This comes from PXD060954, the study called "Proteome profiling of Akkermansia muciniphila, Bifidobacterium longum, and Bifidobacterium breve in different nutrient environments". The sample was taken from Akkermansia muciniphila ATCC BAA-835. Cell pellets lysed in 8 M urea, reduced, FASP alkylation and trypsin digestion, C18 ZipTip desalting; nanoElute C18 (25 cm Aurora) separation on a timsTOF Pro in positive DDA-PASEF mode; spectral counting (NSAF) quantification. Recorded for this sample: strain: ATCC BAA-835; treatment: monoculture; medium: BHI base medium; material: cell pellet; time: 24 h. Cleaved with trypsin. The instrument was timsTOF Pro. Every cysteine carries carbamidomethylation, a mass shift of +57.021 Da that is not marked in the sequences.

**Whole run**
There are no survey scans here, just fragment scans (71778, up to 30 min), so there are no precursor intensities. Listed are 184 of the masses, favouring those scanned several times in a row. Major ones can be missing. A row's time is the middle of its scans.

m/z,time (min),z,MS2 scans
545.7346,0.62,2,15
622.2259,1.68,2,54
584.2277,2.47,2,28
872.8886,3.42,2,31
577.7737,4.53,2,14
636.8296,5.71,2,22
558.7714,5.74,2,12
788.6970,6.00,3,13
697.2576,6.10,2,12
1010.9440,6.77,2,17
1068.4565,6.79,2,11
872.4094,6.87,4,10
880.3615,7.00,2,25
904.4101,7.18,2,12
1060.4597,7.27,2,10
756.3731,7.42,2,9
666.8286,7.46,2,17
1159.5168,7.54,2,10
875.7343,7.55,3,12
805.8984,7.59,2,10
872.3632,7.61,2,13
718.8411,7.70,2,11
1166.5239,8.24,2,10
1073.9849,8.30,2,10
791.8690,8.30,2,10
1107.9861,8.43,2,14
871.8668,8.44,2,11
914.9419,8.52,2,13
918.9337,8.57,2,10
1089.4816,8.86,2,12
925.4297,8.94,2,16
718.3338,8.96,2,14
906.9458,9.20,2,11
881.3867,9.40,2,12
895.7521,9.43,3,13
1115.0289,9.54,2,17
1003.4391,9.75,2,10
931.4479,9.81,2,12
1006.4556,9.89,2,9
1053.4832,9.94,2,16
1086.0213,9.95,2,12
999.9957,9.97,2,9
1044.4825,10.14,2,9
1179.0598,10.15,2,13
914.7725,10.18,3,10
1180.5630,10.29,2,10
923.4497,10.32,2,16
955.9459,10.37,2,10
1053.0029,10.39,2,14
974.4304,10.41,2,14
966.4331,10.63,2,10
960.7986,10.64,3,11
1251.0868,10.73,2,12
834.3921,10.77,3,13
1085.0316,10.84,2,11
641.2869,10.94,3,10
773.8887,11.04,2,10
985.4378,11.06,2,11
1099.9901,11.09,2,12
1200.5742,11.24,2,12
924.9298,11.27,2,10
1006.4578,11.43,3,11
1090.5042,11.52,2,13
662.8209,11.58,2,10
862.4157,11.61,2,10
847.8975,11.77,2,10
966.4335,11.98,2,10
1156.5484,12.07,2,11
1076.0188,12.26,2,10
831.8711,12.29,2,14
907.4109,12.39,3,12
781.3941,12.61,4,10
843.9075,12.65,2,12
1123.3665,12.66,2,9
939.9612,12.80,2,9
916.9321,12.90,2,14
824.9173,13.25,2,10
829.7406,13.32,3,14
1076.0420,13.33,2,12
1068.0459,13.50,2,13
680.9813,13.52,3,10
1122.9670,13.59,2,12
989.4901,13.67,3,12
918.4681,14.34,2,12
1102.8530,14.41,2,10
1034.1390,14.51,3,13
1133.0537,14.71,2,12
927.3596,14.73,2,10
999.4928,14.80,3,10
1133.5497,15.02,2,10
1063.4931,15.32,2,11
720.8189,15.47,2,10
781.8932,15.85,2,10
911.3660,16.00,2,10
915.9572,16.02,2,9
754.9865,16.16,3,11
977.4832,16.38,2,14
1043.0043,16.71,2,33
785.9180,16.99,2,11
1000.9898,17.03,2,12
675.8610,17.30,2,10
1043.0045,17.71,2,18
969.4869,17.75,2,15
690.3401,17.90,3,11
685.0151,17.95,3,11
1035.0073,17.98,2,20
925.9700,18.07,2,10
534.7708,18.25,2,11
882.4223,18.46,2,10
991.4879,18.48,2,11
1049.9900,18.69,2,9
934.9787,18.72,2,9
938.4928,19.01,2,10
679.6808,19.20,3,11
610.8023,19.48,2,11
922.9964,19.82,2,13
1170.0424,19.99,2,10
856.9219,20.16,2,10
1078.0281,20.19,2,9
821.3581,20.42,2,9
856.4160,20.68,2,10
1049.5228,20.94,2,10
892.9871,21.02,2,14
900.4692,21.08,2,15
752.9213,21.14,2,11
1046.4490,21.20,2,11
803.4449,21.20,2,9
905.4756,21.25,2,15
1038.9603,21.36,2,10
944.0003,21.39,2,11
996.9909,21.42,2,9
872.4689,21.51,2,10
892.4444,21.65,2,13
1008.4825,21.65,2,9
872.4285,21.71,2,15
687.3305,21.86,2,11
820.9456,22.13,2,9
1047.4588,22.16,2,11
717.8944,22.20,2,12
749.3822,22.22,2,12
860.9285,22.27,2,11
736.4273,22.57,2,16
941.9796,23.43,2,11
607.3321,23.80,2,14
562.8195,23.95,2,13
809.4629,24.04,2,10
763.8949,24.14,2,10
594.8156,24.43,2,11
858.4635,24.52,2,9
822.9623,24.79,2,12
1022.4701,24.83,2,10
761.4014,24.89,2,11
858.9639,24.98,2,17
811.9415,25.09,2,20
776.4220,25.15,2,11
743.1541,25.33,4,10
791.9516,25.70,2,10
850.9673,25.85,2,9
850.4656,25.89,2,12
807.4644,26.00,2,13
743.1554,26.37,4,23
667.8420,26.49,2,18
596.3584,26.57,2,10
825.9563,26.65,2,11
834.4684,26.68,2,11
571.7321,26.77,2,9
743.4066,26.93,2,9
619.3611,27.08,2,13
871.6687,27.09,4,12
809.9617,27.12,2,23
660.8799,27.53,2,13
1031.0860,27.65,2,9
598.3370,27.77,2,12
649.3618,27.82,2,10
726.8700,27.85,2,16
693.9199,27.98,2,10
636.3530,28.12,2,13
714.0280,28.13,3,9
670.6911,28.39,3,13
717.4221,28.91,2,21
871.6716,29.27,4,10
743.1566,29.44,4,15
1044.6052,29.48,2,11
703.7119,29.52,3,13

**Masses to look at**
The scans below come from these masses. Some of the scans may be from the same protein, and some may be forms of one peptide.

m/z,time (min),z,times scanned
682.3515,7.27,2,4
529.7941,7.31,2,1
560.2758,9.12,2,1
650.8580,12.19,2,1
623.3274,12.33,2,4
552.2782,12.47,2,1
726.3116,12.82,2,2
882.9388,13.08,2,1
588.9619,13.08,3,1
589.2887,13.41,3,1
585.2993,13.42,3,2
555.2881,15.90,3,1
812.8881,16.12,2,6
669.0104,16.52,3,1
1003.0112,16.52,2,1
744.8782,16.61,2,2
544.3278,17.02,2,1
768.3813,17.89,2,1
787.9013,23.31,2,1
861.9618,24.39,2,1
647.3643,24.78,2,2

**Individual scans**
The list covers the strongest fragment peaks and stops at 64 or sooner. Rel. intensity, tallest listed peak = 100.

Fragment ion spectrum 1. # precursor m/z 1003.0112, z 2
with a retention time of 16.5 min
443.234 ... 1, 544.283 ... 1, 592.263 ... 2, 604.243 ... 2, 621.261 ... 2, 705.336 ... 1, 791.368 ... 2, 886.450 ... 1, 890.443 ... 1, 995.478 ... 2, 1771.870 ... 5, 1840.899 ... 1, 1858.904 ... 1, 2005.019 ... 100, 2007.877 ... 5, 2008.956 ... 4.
Ions assigned: 443.23: y(4), 544.28: y(5), 592.26: b(5), 705.34: b(6), 2005.02: p
ID: YLGEEIKGDEITLTPGNR (0.60)

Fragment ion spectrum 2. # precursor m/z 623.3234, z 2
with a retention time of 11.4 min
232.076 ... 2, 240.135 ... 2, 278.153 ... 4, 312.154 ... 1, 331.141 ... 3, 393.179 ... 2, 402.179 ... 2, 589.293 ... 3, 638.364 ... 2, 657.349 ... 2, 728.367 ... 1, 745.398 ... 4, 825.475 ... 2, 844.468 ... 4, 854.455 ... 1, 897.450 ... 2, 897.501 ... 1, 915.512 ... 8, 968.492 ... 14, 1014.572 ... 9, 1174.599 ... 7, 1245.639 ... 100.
Ions assigned: 232.08: b(2), 278.15: y(2), 312.15: internal PVD, 331.14: b(3), 393.18: y(3), 402.18: b(4), 589.29: y(5), 657.35: b(6), 728.37: y(6)-NH3, 745.40: y(6), 844.47: y(7), 897.50: y(8)-H2O, 915.51: y(8), 968.49: b(9), 1014.57: y(9), 1174.60: y(10), 1245.64: p
ID: ACVAVRPVDMK (0.99)

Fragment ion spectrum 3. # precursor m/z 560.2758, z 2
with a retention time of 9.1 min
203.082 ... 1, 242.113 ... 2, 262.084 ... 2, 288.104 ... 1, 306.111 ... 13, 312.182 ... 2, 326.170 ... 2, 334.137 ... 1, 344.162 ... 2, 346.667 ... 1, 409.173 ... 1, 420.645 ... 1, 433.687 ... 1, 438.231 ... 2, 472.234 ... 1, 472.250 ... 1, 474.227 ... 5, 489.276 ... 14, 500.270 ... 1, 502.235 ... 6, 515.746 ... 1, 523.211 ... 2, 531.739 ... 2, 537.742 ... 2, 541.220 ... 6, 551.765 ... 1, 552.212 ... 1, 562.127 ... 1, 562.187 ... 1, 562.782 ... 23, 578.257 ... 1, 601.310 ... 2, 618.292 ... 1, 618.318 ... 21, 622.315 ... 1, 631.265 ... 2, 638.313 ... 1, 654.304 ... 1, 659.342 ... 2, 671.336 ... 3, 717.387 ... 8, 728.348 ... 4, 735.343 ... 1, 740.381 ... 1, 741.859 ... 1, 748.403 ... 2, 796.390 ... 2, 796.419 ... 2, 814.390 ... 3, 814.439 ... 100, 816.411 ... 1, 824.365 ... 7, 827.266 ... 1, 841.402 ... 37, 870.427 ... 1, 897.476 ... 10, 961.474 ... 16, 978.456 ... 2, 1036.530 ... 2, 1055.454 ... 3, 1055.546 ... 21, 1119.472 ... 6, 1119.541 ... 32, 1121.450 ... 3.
Ions assigned: 242.11: b(3)-CH4SO, 306.11: b(3), 326.17: internal PVE, 344.16: internal M(+15.99)PV, 438.23: b(5)-CH4SO, 472.23: y(9)-H2O++, 472.25: y(5)-NH3, 489.28: y(5), 502.24: b(5), 551.77: p-NH3++, 618.32: y(6), 717.39: y(7), 814.44: y(8), 897.48: y(9)-CH4SO, 961.47: y(9), 1119.54: p
ID: TGM(+15.99)PVEGGSLR (0.99)

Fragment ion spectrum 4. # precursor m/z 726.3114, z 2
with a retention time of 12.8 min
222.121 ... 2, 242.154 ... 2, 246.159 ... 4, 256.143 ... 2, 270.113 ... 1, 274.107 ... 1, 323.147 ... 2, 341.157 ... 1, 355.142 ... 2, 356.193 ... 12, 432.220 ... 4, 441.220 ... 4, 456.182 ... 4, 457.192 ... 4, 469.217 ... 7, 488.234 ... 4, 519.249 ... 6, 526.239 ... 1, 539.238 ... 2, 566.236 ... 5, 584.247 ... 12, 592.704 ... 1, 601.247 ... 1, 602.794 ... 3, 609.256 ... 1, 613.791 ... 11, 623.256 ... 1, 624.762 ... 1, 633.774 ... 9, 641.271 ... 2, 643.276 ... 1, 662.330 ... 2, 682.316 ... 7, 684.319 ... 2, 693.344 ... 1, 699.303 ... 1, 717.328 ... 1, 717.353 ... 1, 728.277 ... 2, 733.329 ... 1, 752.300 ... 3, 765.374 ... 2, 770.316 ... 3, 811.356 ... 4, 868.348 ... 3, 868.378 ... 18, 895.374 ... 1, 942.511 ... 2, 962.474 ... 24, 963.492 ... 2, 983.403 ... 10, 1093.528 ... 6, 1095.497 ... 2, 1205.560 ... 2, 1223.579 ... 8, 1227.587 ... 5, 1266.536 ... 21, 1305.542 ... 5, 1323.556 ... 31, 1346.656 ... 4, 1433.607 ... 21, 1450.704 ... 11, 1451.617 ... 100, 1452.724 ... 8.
Ions assigned: 246.16: y(2), 432.22: y(4), 469.22: b(5), 519.25: y(5), 566.24: b(6)-H2O, 584.25: b(6), 623.26: b(7)-H2O, 624.76: y(11)-H2O++, 633.77: y(11)++, 641.27: b(7), 682.32: y(6), 752.30: b(8)-H2O, 770.32: b(8), 811.36: y(7), 868.38: y(8), 983.40: y(9), 1266.54: y(11), 1305.54: y(12)-H2O, 1323.56: y(12), 1451.62: p
ID: GAGPWDGEYSGEAR (0.99)

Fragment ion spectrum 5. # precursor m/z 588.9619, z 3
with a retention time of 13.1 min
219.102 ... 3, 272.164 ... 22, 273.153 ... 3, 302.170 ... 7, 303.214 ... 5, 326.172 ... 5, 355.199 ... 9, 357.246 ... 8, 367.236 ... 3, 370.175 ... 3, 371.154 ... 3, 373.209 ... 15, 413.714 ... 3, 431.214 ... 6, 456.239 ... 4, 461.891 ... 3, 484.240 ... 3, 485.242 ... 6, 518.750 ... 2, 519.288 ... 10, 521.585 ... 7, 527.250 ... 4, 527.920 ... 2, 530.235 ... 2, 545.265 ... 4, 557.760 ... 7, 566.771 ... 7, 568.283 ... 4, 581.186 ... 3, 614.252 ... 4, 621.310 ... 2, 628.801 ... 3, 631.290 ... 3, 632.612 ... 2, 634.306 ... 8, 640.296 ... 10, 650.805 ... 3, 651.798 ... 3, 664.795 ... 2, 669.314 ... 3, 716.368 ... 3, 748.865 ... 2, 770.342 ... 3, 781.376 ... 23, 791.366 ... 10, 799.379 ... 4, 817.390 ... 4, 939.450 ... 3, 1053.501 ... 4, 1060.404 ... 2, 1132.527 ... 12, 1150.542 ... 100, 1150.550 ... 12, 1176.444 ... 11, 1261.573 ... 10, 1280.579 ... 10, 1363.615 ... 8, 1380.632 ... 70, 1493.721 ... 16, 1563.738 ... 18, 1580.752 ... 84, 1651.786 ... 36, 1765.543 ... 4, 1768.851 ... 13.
Ions assigned: 272.16: b(3), 302.17: internal SIT, 303.21: y(2), 367.24: b(4)-H2O, 373.21: internal ASIT, 431.21: internal SITE, 519.29: y(4), 527.25: y(9)++, 566.77: y(10)-H2O++, 631.29: y(11)-H2O++, 634.31: y(5), 640.30: y(11)++, 781.38: y(6), 817.39: y(15)-H2O++, 939.45: y(8), 1053.50: y(9), 1132.53: y(10)-H2O, 1150.55: y(10), 1261.57: y(11)-H2O, 1363.62: y(12)-NH3, 1380.63: y(12), 1493.72: y(13), 1563.74: y(14)-NH3, 1580.75: y(14), 1651.79: y(15)
ID: IASITEPNGTFDTDKR (0.99)

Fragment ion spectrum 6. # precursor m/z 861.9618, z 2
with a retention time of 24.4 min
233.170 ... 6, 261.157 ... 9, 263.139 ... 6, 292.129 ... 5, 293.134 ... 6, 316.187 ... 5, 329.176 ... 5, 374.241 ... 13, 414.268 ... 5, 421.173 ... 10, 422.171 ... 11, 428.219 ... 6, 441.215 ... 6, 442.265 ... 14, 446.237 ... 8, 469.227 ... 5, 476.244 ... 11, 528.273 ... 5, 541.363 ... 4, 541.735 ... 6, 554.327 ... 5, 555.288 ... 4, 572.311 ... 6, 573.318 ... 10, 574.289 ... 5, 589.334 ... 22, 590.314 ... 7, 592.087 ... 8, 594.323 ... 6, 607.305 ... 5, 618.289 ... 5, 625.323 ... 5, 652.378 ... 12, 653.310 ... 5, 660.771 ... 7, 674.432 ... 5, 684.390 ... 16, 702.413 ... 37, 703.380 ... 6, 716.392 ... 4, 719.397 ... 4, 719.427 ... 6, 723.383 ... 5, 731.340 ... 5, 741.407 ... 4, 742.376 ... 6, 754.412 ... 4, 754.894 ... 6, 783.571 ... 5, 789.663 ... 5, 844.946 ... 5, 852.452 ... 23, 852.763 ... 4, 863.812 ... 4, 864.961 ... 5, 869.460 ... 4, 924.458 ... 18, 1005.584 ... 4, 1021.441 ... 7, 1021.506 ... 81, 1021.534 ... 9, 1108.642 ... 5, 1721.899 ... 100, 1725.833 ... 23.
Ions assigned: 261.16: b(2), 374.24: b(3), 442.27: internal LLTN, 572.31: b(5)-NH3, 589.33: b(5), 702.41: b(6), 723.38: y(12)-NH3++, 924.46: y(7), 1021.51: y(8)
ID: FLLTNLPPDYNFIR (0.90)

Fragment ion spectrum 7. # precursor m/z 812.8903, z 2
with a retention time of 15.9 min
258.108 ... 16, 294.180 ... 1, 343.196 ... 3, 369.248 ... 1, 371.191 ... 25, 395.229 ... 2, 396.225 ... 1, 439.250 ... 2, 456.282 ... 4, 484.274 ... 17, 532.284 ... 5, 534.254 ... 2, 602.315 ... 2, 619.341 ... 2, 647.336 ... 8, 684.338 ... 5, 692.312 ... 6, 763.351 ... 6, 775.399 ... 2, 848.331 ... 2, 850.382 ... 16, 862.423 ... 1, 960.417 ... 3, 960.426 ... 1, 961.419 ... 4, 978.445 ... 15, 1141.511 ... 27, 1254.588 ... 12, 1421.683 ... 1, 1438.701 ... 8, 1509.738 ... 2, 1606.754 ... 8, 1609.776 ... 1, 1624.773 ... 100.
Ions assigned: 258.11: b(3), 294.18: y(2), 343.20: a(4), 369.25: internal AALL, 371.19: b(4), 395.23: y(3), 456.28: a(5), 484.27: b(5), 532.28: y(4), 619.34: a(6), 647.34: b(6), 684.34: y(11)++, 692.31: y(5), 763.35: y(6), 775.40: b(7), 850.38: y(7), 862.42: b(8), 960.43: y(8)-H2O, 961.42: y(8)-NH3, 978.45: y(8), 1141.51: y(9), 1254.59: y(10), 1421.68: y(12)-NH3, 1438.70: y(12), 1509.74: y(13), 1624.77: p
ID: DAALLYQSACHTFK (0.99)

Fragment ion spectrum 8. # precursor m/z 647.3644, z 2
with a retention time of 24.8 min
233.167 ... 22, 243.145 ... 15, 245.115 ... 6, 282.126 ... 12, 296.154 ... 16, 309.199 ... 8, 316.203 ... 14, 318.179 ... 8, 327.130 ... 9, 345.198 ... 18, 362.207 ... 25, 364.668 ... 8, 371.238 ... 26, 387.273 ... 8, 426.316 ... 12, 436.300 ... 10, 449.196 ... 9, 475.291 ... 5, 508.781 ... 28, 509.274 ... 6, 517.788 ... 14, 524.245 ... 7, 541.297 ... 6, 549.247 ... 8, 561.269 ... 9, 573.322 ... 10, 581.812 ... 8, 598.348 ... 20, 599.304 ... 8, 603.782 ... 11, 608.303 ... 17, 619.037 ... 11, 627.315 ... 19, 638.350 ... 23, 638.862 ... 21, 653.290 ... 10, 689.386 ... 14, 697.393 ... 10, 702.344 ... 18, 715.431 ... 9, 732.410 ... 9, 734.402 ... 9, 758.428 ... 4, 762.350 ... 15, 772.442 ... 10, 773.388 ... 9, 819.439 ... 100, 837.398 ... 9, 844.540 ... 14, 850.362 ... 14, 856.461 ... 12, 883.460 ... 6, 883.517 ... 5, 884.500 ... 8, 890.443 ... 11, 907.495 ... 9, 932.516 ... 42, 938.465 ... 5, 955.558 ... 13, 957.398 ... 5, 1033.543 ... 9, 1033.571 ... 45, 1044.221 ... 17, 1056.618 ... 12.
Ions assigned: 233.17: a(2), 362.21: b(3), 387.27: y(3), 475.29: b(4), 508.78: y(9)-NH3++, 732.41: y(6), 819.44: y(7), 932.52: y(8), 1033.57: y(9)
ID: FLTLSDMVLVR (0.99)

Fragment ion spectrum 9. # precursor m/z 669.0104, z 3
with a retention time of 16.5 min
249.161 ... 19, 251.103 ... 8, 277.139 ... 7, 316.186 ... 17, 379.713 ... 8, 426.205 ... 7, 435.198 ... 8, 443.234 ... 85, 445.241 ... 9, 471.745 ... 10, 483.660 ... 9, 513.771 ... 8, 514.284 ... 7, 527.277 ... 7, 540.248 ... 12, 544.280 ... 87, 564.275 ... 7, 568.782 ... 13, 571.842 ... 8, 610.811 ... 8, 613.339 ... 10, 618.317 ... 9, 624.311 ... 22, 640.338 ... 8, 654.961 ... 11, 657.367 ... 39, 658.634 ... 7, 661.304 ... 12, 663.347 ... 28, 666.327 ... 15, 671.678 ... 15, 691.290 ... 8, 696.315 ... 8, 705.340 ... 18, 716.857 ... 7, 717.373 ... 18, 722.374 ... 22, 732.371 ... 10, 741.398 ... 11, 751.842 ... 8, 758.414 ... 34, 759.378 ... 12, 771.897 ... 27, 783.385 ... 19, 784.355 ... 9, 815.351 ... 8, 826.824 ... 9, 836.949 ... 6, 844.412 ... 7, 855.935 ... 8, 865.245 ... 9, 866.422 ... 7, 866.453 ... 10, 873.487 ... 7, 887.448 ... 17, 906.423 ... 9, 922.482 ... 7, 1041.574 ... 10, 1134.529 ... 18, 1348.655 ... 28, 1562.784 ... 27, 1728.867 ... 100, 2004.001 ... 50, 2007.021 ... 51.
Ions assigned: 249.16: a(2), 316.19: internal TLT, 379.71: y(7)++, 426.21: y(4)-NH3, 443.23: y(4), 544.28: y(5), 624.31: b(11)++, 640.34: y(6)-NH3, 657.37: y(6), 666.33: b(12)-NH3++, 705.34: b(6), 722.37: b(13)-H2O++, 741.40: y(7)-NH3, 758.41: y(7), 771.90: y(14)++, 855.94: y(16)-H2O++, 1134.53: b(10), 1348.66: b(12), 1562.78: b(14), 1728.87: y(16)
ID: YLGEEIKGDEITLTPGNR (0.90)

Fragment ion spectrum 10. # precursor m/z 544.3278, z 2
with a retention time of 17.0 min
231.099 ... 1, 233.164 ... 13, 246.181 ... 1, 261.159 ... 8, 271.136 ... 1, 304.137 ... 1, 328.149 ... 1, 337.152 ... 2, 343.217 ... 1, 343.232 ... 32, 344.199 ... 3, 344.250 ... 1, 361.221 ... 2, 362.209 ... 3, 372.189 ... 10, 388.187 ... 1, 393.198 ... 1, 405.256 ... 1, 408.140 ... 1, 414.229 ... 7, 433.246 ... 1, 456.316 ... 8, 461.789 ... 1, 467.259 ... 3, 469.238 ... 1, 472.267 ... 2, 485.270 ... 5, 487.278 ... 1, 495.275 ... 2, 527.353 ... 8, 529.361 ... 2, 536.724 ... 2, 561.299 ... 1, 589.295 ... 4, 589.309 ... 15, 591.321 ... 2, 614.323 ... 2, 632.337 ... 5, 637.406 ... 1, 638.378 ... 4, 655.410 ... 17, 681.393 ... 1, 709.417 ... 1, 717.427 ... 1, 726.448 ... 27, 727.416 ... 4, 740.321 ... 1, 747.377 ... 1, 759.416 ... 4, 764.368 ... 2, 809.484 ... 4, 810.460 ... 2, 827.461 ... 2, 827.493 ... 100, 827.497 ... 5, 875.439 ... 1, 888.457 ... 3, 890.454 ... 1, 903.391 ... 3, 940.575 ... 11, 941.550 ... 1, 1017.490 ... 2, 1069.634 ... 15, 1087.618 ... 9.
Ions assigned: 233.16: a(2), 246.18: y(2), 261.16: b(2), 343.23: y(3), 344.20: b(3)-H2O, 362.21: b(3), 372.19: internal TAQA, 433.25: b(4), 456.32: y(4), 461.79: y(9)-H2O++, 527.35: y(5), 561.30: b(5), 614.32: b(6)-H2O, 632.34: b(6), 638.38: y(6)-NH3, 655.41: y(6), 709.42: y(7)-NH3, 726.45: y(7), 727.42: b(7)-H2O, 809.48: y(8)-H2O, 810.46: y(8)-NH3, 827.50: y(8), 940.58: y(9), 941.55: b(9)
ID: FITAQALPVK (0.99)

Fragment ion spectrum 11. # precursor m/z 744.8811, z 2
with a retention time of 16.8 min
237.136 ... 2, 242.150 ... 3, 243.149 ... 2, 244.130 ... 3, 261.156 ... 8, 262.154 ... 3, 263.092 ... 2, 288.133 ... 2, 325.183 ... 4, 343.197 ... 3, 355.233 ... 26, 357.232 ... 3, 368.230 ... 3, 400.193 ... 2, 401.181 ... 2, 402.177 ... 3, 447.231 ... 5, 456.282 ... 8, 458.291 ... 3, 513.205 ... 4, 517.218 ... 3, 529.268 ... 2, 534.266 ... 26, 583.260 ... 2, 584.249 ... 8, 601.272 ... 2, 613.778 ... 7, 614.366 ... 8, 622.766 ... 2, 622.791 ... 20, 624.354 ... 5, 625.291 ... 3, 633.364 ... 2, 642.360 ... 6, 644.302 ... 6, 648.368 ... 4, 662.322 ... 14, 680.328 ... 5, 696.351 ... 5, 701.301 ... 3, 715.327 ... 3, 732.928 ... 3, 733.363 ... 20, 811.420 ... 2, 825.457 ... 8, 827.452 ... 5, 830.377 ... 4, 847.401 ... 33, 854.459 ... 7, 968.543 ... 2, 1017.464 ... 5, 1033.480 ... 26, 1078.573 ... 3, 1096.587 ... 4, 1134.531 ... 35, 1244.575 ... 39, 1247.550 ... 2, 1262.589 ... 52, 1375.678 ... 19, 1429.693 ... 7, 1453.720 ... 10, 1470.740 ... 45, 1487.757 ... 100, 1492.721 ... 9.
Ions assigned: 242.15: internal LQ, 244.13: y(2)-NH3, 261.16: y(2), 288.13: internal TW, 343.20: internal LQT, 355.23: b(3), 401.18: internal NAQS, 402.18: internal TWN, 447.23: y(3), 456.28: b(4), 534.27: y(4), 614.37: a(5), 622.79: y(10)-H2O++, 624.35: b(5)-H2O, 642.36: b(5), 662.32: y(5), 733.36: y(6), 827.45: b(7), 830.38: y(7)-NH3, 847.40: y(7), 1033.48: y(8), 1134.53: y(9), 1244.58: y(10)-H2O, 1262.59: y(10), 1375.68: y(11)
ID: ILQTWNAQSWNK (0.99)

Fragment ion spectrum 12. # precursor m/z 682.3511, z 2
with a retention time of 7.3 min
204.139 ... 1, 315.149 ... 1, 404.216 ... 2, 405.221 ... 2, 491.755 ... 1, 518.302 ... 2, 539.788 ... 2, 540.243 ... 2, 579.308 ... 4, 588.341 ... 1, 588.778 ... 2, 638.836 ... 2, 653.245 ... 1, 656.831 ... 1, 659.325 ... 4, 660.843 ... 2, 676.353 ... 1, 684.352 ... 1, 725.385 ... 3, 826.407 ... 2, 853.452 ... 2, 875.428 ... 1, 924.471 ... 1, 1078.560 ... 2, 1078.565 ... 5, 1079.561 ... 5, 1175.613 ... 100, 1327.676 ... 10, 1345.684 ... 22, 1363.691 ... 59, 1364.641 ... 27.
Ions assigned: 404.22: y(4), 539.79: y(10)++, 579.31: y(11)-H2O++, 588.34: y(6), 638.84: y(12)++, 659.33: internal PPQQHA, 725.39: y(7), 853.45: y(8), 1078.57: y(10), 1079.56: y(10) iso1, 1175.61: y(11), 1363.69: p
ID: STPPQQHALAEGK (0.99)

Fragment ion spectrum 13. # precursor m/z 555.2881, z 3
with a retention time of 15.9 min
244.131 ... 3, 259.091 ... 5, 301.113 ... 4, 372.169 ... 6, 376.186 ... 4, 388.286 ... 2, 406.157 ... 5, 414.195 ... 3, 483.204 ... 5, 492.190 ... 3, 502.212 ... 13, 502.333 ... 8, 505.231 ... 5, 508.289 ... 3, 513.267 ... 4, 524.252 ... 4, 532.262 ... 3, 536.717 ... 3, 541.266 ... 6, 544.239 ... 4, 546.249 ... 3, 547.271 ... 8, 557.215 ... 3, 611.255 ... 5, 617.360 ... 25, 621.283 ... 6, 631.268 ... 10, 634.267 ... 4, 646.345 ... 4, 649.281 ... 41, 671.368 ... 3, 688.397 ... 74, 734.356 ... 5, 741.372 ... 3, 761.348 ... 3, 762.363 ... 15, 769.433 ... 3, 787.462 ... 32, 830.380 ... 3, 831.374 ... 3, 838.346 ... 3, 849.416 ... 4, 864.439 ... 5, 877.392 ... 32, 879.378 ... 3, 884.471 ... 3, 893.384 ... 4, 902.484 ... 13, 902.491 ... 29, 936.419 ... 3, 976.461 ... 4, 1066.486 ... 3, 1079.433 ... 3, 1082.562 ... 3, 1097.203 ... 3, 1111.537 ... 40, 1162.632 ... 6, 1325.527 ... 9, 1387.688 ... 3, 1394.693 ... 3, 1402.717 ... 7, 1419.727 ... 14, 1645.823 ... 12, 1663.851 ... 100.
Ions assigned: 244.13: b(2), 259.09: internal EE, 301.11: internal ADN, 376.19: internal FLD, 388.29: y(3), 406.16: internal EEF, 414.20: internal ADNL, 502.21: b(4), 502.33: y(4), 505.23: internal EFLD, 508.29: y(9)++, 524.25: b(9)++, 617.36: y(5), 621.28: a(5), 631.27: b(5)-H2O, 646.35: y(11)++, 649.28: b(5), 671.37: y(6)-NH3, 688.40: y(6), 762.36: b(6), 787.46: y(7), 877.39: b(7), 902.49: y(8), 976.46: b(8), 1162.63: y(10), 1402.72: y(12)-H2O, 1663.85: p
ID: DKEEFLDVADNLKK (0.99)

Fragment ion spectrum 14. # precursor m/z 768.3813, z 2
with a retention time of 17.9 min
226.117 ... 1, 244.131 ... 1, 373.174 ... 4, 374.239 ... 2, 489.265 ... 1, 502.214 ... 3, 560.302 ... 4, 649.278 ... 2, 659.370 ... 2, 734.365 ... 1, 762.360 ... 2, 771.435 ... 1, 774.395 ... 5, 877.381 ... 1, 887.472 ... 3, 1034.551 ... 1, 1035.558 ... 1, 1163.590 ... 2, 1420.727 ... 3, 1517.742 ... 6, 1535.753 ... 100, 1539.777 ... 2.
Relative to scan 13, this peptide measures about 128.09 Da lighter. Recurring here: that scan's b(2), b(4), b(5), b(6) and b(7). Moved by the same mass: scan 13's y(4) to 374.24 (y(3) here), y(5) to 489.27 (y(4) here), y(6) to 560.30 (y(5) here), y(7) to 659.37 (y(6) here), y(8) to 774.40 (y(7) here).
Ions assigned: 226.12: b(2)-H2O, 244.13: b(2), 373.17: b(3), 374.24: y(3), 489.27: y(4), 502.21: b(4), 560.30: y(5), 649.28: b(5), 659.37: y(6), 734.37: a(6), 762.36: b(6), 774.40: y(7), 877.38: b(7), 887.47: y(8), 1034.55: y(9), 1163.59: y(10), 1420.73: y(12), 1535.75: p
ID: DKEEFLDVADNLK (0.99)

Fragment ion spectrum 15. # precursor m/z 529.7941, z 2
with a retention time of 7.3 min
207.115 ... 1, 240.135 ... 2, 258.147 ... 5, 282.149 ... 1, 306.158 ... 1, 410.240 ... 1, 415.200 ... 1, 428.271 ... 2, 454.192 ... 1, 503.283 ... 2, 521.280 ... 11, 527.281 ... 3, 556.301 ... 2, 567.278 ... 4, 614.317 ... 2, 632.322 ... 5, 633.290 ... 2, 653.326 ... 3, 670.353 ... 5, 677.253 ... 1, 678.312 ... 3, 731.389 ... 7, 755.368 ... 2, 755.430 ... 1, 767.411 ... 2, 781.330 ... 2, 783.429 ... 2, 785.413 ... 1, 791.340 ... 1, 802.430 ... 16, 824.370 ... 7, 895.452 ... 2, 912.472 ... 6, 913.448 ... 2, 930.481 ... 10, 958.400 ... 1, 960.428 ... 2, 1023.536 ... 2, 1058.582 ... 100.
Ions assigned: 240.14: b(2)-NH3, 258.15: y(2)-H2O, 410.24: b(4)-NH3, 503.28: y(4), 521.28: p-NH3++, 556.30: b(5), 614.32: y(5)-H2O, 632.32: y(5), 653.33: b(6)-NH3, 670.35: b(6), 731.39: y(6), 783.43: b(7), 785.41: y(7)-NH3, 802.43: y(7), 895.45: b(8)-NH3, 912.47: b(8), 913.45: y(8)-NH3, 930.48: y(8), 1058.58: p
ID: KQAVENLEK (0.99)

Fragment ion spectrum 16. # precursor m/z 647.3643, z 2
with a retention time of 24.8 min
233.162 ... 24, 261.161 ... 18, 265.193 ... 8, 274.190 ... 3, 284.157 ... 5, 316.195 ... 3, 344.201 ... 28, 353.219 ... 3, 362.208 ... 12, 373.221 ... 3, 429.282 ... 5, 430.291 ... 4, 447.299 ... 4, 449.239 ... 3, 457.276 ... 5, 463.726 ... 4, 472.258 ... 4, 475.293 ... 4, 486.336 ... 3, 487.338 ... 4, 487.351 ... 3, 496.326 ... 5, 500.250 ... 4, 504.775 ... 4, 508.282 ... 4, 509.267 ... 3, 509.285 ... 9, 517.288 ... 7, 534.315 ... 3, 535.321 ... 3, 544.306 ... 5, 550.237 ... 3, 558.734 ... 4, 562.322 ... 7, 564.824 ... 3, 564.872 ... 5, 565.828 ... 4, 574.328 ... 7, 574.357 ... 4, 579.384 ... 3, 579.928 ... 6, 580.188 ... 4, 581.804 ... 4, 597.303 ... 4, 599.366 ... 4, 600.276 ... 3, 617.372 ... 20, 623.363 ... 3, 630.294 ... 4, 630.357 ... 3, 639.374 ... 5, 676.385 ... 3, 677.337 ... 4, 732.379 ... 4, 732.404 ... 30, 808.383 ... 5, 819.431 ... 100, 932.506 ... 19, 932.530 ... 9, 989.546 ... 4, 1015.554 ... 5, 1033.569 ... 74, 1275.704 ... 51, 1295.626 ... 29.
Same precursor as scan 8 and at about the same time. Recurring here: that scan's b(3), b(4), y(6), y(7), y(8) and y(9).
Ions assigned: 233.16: a(2), 261.16: b(2), 274.19: y(2), 344.20: b(3)-H2O, 362.21: b(3), 457.28: b(4)-H2O, 475.29: b(4), 486.34: y(4), 508.28: y(9)-H2O++, 517.29: y(9)++, 544.31: b(5)-H2O, 562.32: b(5), 564.82: y(10)-H2O++, 617.37: y(5), 677.34: b(6), 732.40: y(6), 808.38: b(7), 819.43: y(7), 932.53: y(8), 1015.55: y(9)-H2O, 1033.57: y(9)
ID: FLTLSDMVLVR (0.99)

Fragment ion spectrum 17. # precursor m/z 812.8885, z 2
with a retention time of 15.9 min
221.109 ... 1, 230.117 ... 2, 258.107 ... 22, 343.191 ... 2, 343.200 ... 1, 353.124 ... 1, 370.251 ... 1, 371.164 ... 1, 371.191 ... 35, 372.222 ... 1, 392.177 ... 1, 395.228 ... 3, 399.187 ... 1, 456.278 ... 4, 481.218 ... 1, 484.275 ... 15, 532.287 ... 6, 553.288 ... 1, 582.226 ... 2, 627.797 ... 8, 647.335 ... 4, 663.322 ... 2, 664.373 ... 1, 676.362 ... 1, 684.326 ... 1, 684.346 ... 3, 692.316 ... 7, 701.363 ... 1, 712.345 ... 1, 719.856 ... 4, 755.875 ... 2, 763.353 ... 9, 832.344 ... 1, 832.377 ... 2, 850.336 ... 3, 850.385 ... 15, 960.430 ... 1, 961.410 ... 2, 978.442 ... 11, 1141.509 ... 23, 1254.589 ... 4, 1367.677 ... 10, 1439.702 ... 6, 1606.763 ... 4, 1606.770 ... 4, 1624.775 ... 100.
Same precursor as scan 7 and at about the same time. The peaks in common include scan 7's y(4), y(5), y(6), y(7), y(8), y(9), y(10) and y(11)++.
Ions assigned: 258.11: b(3), 371.19: b(4), 395.23: y(3), 456.28: a(5), 484.28: b(5), 532.29: y(4), 627.80: y(10)++, 647.34: b(6), 684.35: y(11)++, 692.32: y(5), 719.86: y(12)++, 763.35: y(6), 832.38: y(7)-H2O, 850.39: y(7), 960.43: y(8)-H2O, 961.41: y(8)-NH3, 978.44: y(8), 1141.51: y(9), 1254.59: y(10), 1367.68: y(11), 1624.78: p
ID: DAALLYQSACHTFK (0.99)

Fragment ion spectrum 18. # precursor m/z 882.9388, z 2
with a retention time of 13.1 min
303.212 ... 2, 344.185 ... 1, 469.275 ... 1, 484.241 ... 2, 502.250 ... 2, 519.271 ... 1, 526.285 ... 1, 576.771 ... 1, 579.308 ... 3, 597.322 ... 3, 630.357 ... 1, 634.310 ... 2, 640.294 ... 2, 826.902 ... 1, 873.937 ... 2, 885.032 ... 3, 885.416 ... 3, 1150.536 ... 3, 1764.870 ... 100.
The same neutral mass as scan 5, in a different charge state and at about the same time. The peaks in common include that scan's y(2), y(5), y(10) and y(11)++.
Ions assigned: 303.21: y(2), 597.32: b(6)-H2O, 634.31: y(5), 640.29: y(11)++, 873.94: p-H2O++, 1150.54: y(10), 1764.87: p
ID: IASITEPNGTFDTDKR (0.90)

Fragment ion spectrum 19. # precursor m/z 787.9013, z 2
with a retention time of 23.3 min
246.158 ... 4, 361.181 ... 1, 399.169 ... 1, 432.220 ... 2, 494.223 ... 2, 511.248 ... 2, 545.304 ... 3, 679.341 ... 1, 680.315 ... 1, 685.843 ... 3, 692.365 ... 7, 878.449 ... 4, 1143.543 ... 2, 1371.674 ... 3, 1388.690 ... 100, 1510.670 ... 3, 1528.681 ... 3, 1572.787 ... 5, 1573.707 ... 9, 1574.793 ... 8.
Ions assigned: 246.16: y(2), 361.18: y(3), 432.22: y(4), 511.25: internal PEGNL, 545.30: y(5), 679.34: b(7)-H2O, 680.32: b(7)-NH3, 685.84: y(12)-H2O++, 692.37: y(6), 878.45: y(7), 1371.67: y(12)-NH3, 1388.69: y(12), 1574.79: p
ID: SVPEGNLWFLADAR (0.99)

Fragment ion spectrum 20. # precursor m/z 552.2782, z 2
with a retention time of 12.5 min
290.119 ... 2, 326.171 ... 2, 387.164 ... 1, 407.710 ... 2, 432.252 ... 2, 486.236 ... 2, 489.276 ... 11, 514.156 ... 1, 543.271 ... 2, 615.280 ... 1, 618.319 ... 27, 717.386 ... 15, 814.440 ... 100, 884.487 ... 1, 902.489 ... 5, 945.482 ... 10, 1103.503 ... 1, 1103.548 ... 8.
Relative to scan 3, the neutral mass is about 16.00 Da lighter. Shared peaks include scan 3's y(5), y(6), y(7) and y(8). Moved by the same mass: scan 3's b(3) to 290.12, b(5) to 486.24, y(9) to 945.48.
Ions assigned: 290.12: b(3), 326.17: internal PVE, 387.16: b(4), 432.25: y(4), 486.24: b(5), 489.28: y(5), 543.27: p-H2O++, 615.28: b(6), 618.32: y(6), 717.39: y(7), 814.44: y(8), 945.48: y(9), 1103.55: p
ID: TGMPVEGGSLR (0.99)

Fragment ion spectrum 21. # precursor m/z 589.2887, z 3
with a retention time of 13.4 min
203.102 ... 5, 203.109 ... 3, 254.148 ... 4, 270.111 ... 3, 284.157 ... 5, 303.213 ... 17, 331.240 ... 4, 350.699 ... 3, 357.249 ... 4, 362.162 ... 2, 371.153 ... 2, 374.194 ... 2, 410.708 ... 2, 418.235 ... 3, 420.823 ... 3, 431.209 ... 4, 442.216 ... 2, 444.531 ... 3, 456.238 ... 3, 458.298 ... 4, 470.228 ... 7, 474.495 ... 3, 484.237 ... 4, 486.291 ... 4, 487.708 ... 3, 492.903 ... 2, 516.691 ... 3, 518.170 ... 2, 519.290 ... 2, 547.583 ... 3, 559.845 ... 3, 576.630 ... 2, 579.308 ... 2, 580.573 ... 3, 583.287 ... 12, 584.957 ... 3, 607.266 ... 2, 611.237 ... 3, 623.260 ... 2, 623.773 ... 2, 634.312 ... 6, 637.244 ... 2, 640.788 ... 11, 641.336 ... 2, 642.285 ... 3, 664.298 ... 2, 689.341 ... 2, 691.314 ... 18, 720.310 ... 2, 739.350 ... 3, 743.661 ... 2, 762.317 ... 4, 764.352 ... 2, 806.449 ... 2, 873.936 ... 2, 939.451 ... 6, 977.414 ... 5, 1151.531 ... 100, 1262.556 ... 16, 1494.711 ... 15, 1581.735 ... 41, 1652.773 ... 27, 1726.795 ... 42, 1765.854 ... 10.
Against scan 5, this peptide measures about 0.98 Da heavier. The peaks in common include that scan's y(2), y(4), y(5) and y(8). Moved by the same mass, divided by the ion's charge: that scan's y(10) to 1151.53, y(11)++ to 640.79, y(13) to 1494.71, y(14) to 1581.74, y(15) to 1652.77.
Ions assigned: 254.15: b(3)-H2O, 303.21: y(2), 371.15: internal PN(+0.98)GT, 418.24: y(3), 431.21: internal SITE, 458.30: a(5), 470.23: y(8)++, 486.29: b(5), 519.29: y(4), 583.29: p-H2O+++, 634.31: y(5), 640.79: y(11)++, 691.31: y(12)++, 764.35: y(6)-NH3, 939.45: y(8), 1151.53: y(10), 1262.56: y(11)-H2O, 1494.71: y(13), 1581.74: y(14), 1652.77: y(15), 1765.85: p
ID: IASITEPN(+0.98)GTFDTDKR (0.98)

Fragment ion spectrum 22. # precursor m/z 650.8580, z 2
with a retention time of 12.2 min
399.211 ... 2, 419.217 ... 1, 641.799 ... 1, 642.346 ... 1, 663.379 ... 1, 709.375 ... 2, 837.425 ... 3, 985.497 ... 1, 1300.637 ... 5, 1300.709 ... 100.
Ions assigned: 399.21: b(3), 419.22: b(8)++, 642.35: p-NH3++, 663.38: y(6), 709.38: b(7), 837.43: b(8), 1300.71: p
ID: NQRPAAAQFLGK (0.90)

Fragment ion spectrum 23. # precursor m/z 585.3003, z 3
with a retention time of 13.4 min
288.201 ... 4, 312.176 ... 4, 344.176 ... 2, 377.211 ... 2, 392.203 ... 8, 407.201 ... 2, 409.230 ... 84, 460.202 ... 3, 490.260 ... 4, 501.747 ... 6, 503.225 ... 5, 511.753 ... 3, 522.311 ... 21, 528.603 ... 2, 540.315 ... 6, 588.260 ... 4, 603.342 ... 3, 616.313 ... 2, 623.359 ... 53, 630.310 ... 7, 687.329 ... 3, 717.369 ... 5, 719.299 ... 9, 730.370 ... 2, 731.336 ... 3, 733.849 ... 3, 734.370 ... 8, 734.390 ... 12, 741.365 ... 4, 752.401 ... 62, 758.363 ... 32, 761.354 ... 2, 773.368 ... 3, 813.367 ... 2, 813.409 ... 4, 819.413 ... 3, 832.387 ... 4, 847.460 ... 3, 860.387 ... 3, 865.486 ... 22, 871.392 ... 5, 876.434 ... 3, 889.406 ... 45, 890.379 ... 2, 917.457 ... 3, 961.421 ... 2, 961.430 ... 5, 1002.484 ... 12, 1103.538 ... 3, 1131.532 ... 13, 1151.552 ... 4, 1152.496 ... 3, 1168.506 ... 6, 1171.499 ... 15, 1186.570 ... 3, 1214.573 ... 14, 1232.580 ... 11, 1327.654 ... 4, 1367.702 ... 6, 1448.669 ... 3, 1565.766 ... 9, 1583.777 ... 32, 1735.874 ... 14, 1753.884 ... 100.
Ions assigned: 312.18: y(2), 392.20: y(3)-NH3, 409.23: y(3), 460.20: internal TDKD, 501.75: b(10)++, 522.31: y(4), 623.36: y(5), 630.31: b(6), 687.33: b(7), 730.37: a(8), 734.39: y(6)-H2O, 752.40: y(6), 758.36: b(8), 865.49: y(7), 871.39: b(9)-H2O, 889.41: b(9), 1002.48: b(10), 1103.54: a(11), 1131.53: b(11), 1214.57: b(12)-H2O, 1232.58: b(12), 1327.65: b(13)-H2O, 1367.70: y(12), 1565.77: y(14)-H2O, 1583.78: y(14), 1753.88: p
ID: GITDKDGAMIETIPHR (0.99)

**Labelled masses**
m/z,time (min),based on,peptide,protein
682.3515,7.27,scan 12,STPPQQHALAEGK,Alpha-2-macroglobulin domain protein (B2ULJ9)
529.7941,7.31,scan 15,KQAVENLEK,Alpha-2-macroglobulin domain protein (B2ULJ9)
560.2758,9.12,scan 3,TGM(+15.99)PVEGGSLR,Alpha-2-macroglobulin domain protein (B2ULJ9)
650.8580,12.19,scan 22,NQRPAAAQFLGK,Alpha-2-macroglobulin domain protein (B2ULJ9)
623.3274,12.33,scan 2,ACVAVRPVDMK,Alpha-2-macroglobulin domain protein (B2ULJ9)
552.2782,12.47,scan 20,TGMPVEGGSLR,Alpha-2-macroglobulin domain protein (B2ULJ9)
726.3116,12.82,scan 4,GAGPWDGEYSGEAR,Alpha-2-macroglobulin domain protein (B2ULJ9)
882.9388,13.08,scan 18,IASITEPNGTFDTDKR,Alpha-2-macroglobulin domain protein (B2ULJ9)
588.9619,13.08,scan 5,IASITEPNGTFDTDKR,Alpha-2-macroglobulin domain protein (B2ULJ9)
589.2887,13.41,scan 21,IASITEPN(+0.98)GTFDTDKR,Alpha-2-macroglobulin domain protein (B2ULJ9)
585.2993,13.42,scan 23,GITDKDGAMIETIPHR,Alpha-2-macroglobulin domain protein (B2ULJ9)
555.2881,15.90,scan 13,DKEEFLDVADNLKK,Alpha-2-macroglobulin domain protein (B2ULJ9)
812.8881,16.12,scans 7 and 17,DAALLYQSACHTFK,Alpha-2-macroglobulin domain protein (B2ULJ9)
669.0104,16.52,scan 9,YLGEEIKGDEITLTPGNR,Alpha-2-macroglobulin domain protein (B2ULJ9)
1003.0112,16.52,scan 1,YLGEEIKGDEITLTPGNR (uncertain),"Alpha-2-macroglobulin domain protein (B2ULJ9), if the peptide is right"
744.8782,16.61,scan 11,ILQTWNAQSWNK,Alpha-2-macroglobulin domain protein (B2ULJ9)
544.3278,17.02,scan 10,FITAQALPVK,Alpha-2-macroglobulin domain protein (B2ULJ9)
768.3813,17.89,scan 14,DKEEFLDVADNLK,Alpha-2-macroglobulin domain protein (B2ULJ9)
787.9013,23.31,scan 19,SVPEGNLWFLADAR,Alpha-2-macroglobulin domain protein (B2ULJ9)
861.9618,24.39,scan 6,FLLTNLPPDYNFIR,Alpha-2-macroglobulin domain protein (B2ULJ9)
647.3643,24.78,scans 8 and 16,FLTLSDMVLVR,Alpha-2-macroglobulin domain protein (B2ULJ9)

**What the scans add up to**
- Scans 2, 3, 4, 5, 6, 7, 8, 9, 10, 11, 12, 13, 14, 15, 16, 17, 18, 19, 20, 21, 22 and 23: 17 peptides of Alpha-2-macroglobulin domain protein (Amuc_1565, B2ULJ9). These scans cover residues 26-38, 48-56, 125-138, 147-160, 190-199, 350-363, 392-415, 417-430, 432-447, 467-477, 520-537, 570-580, 582-606 and 623-638 of its 2125 residues. Scan 1 may belong here too.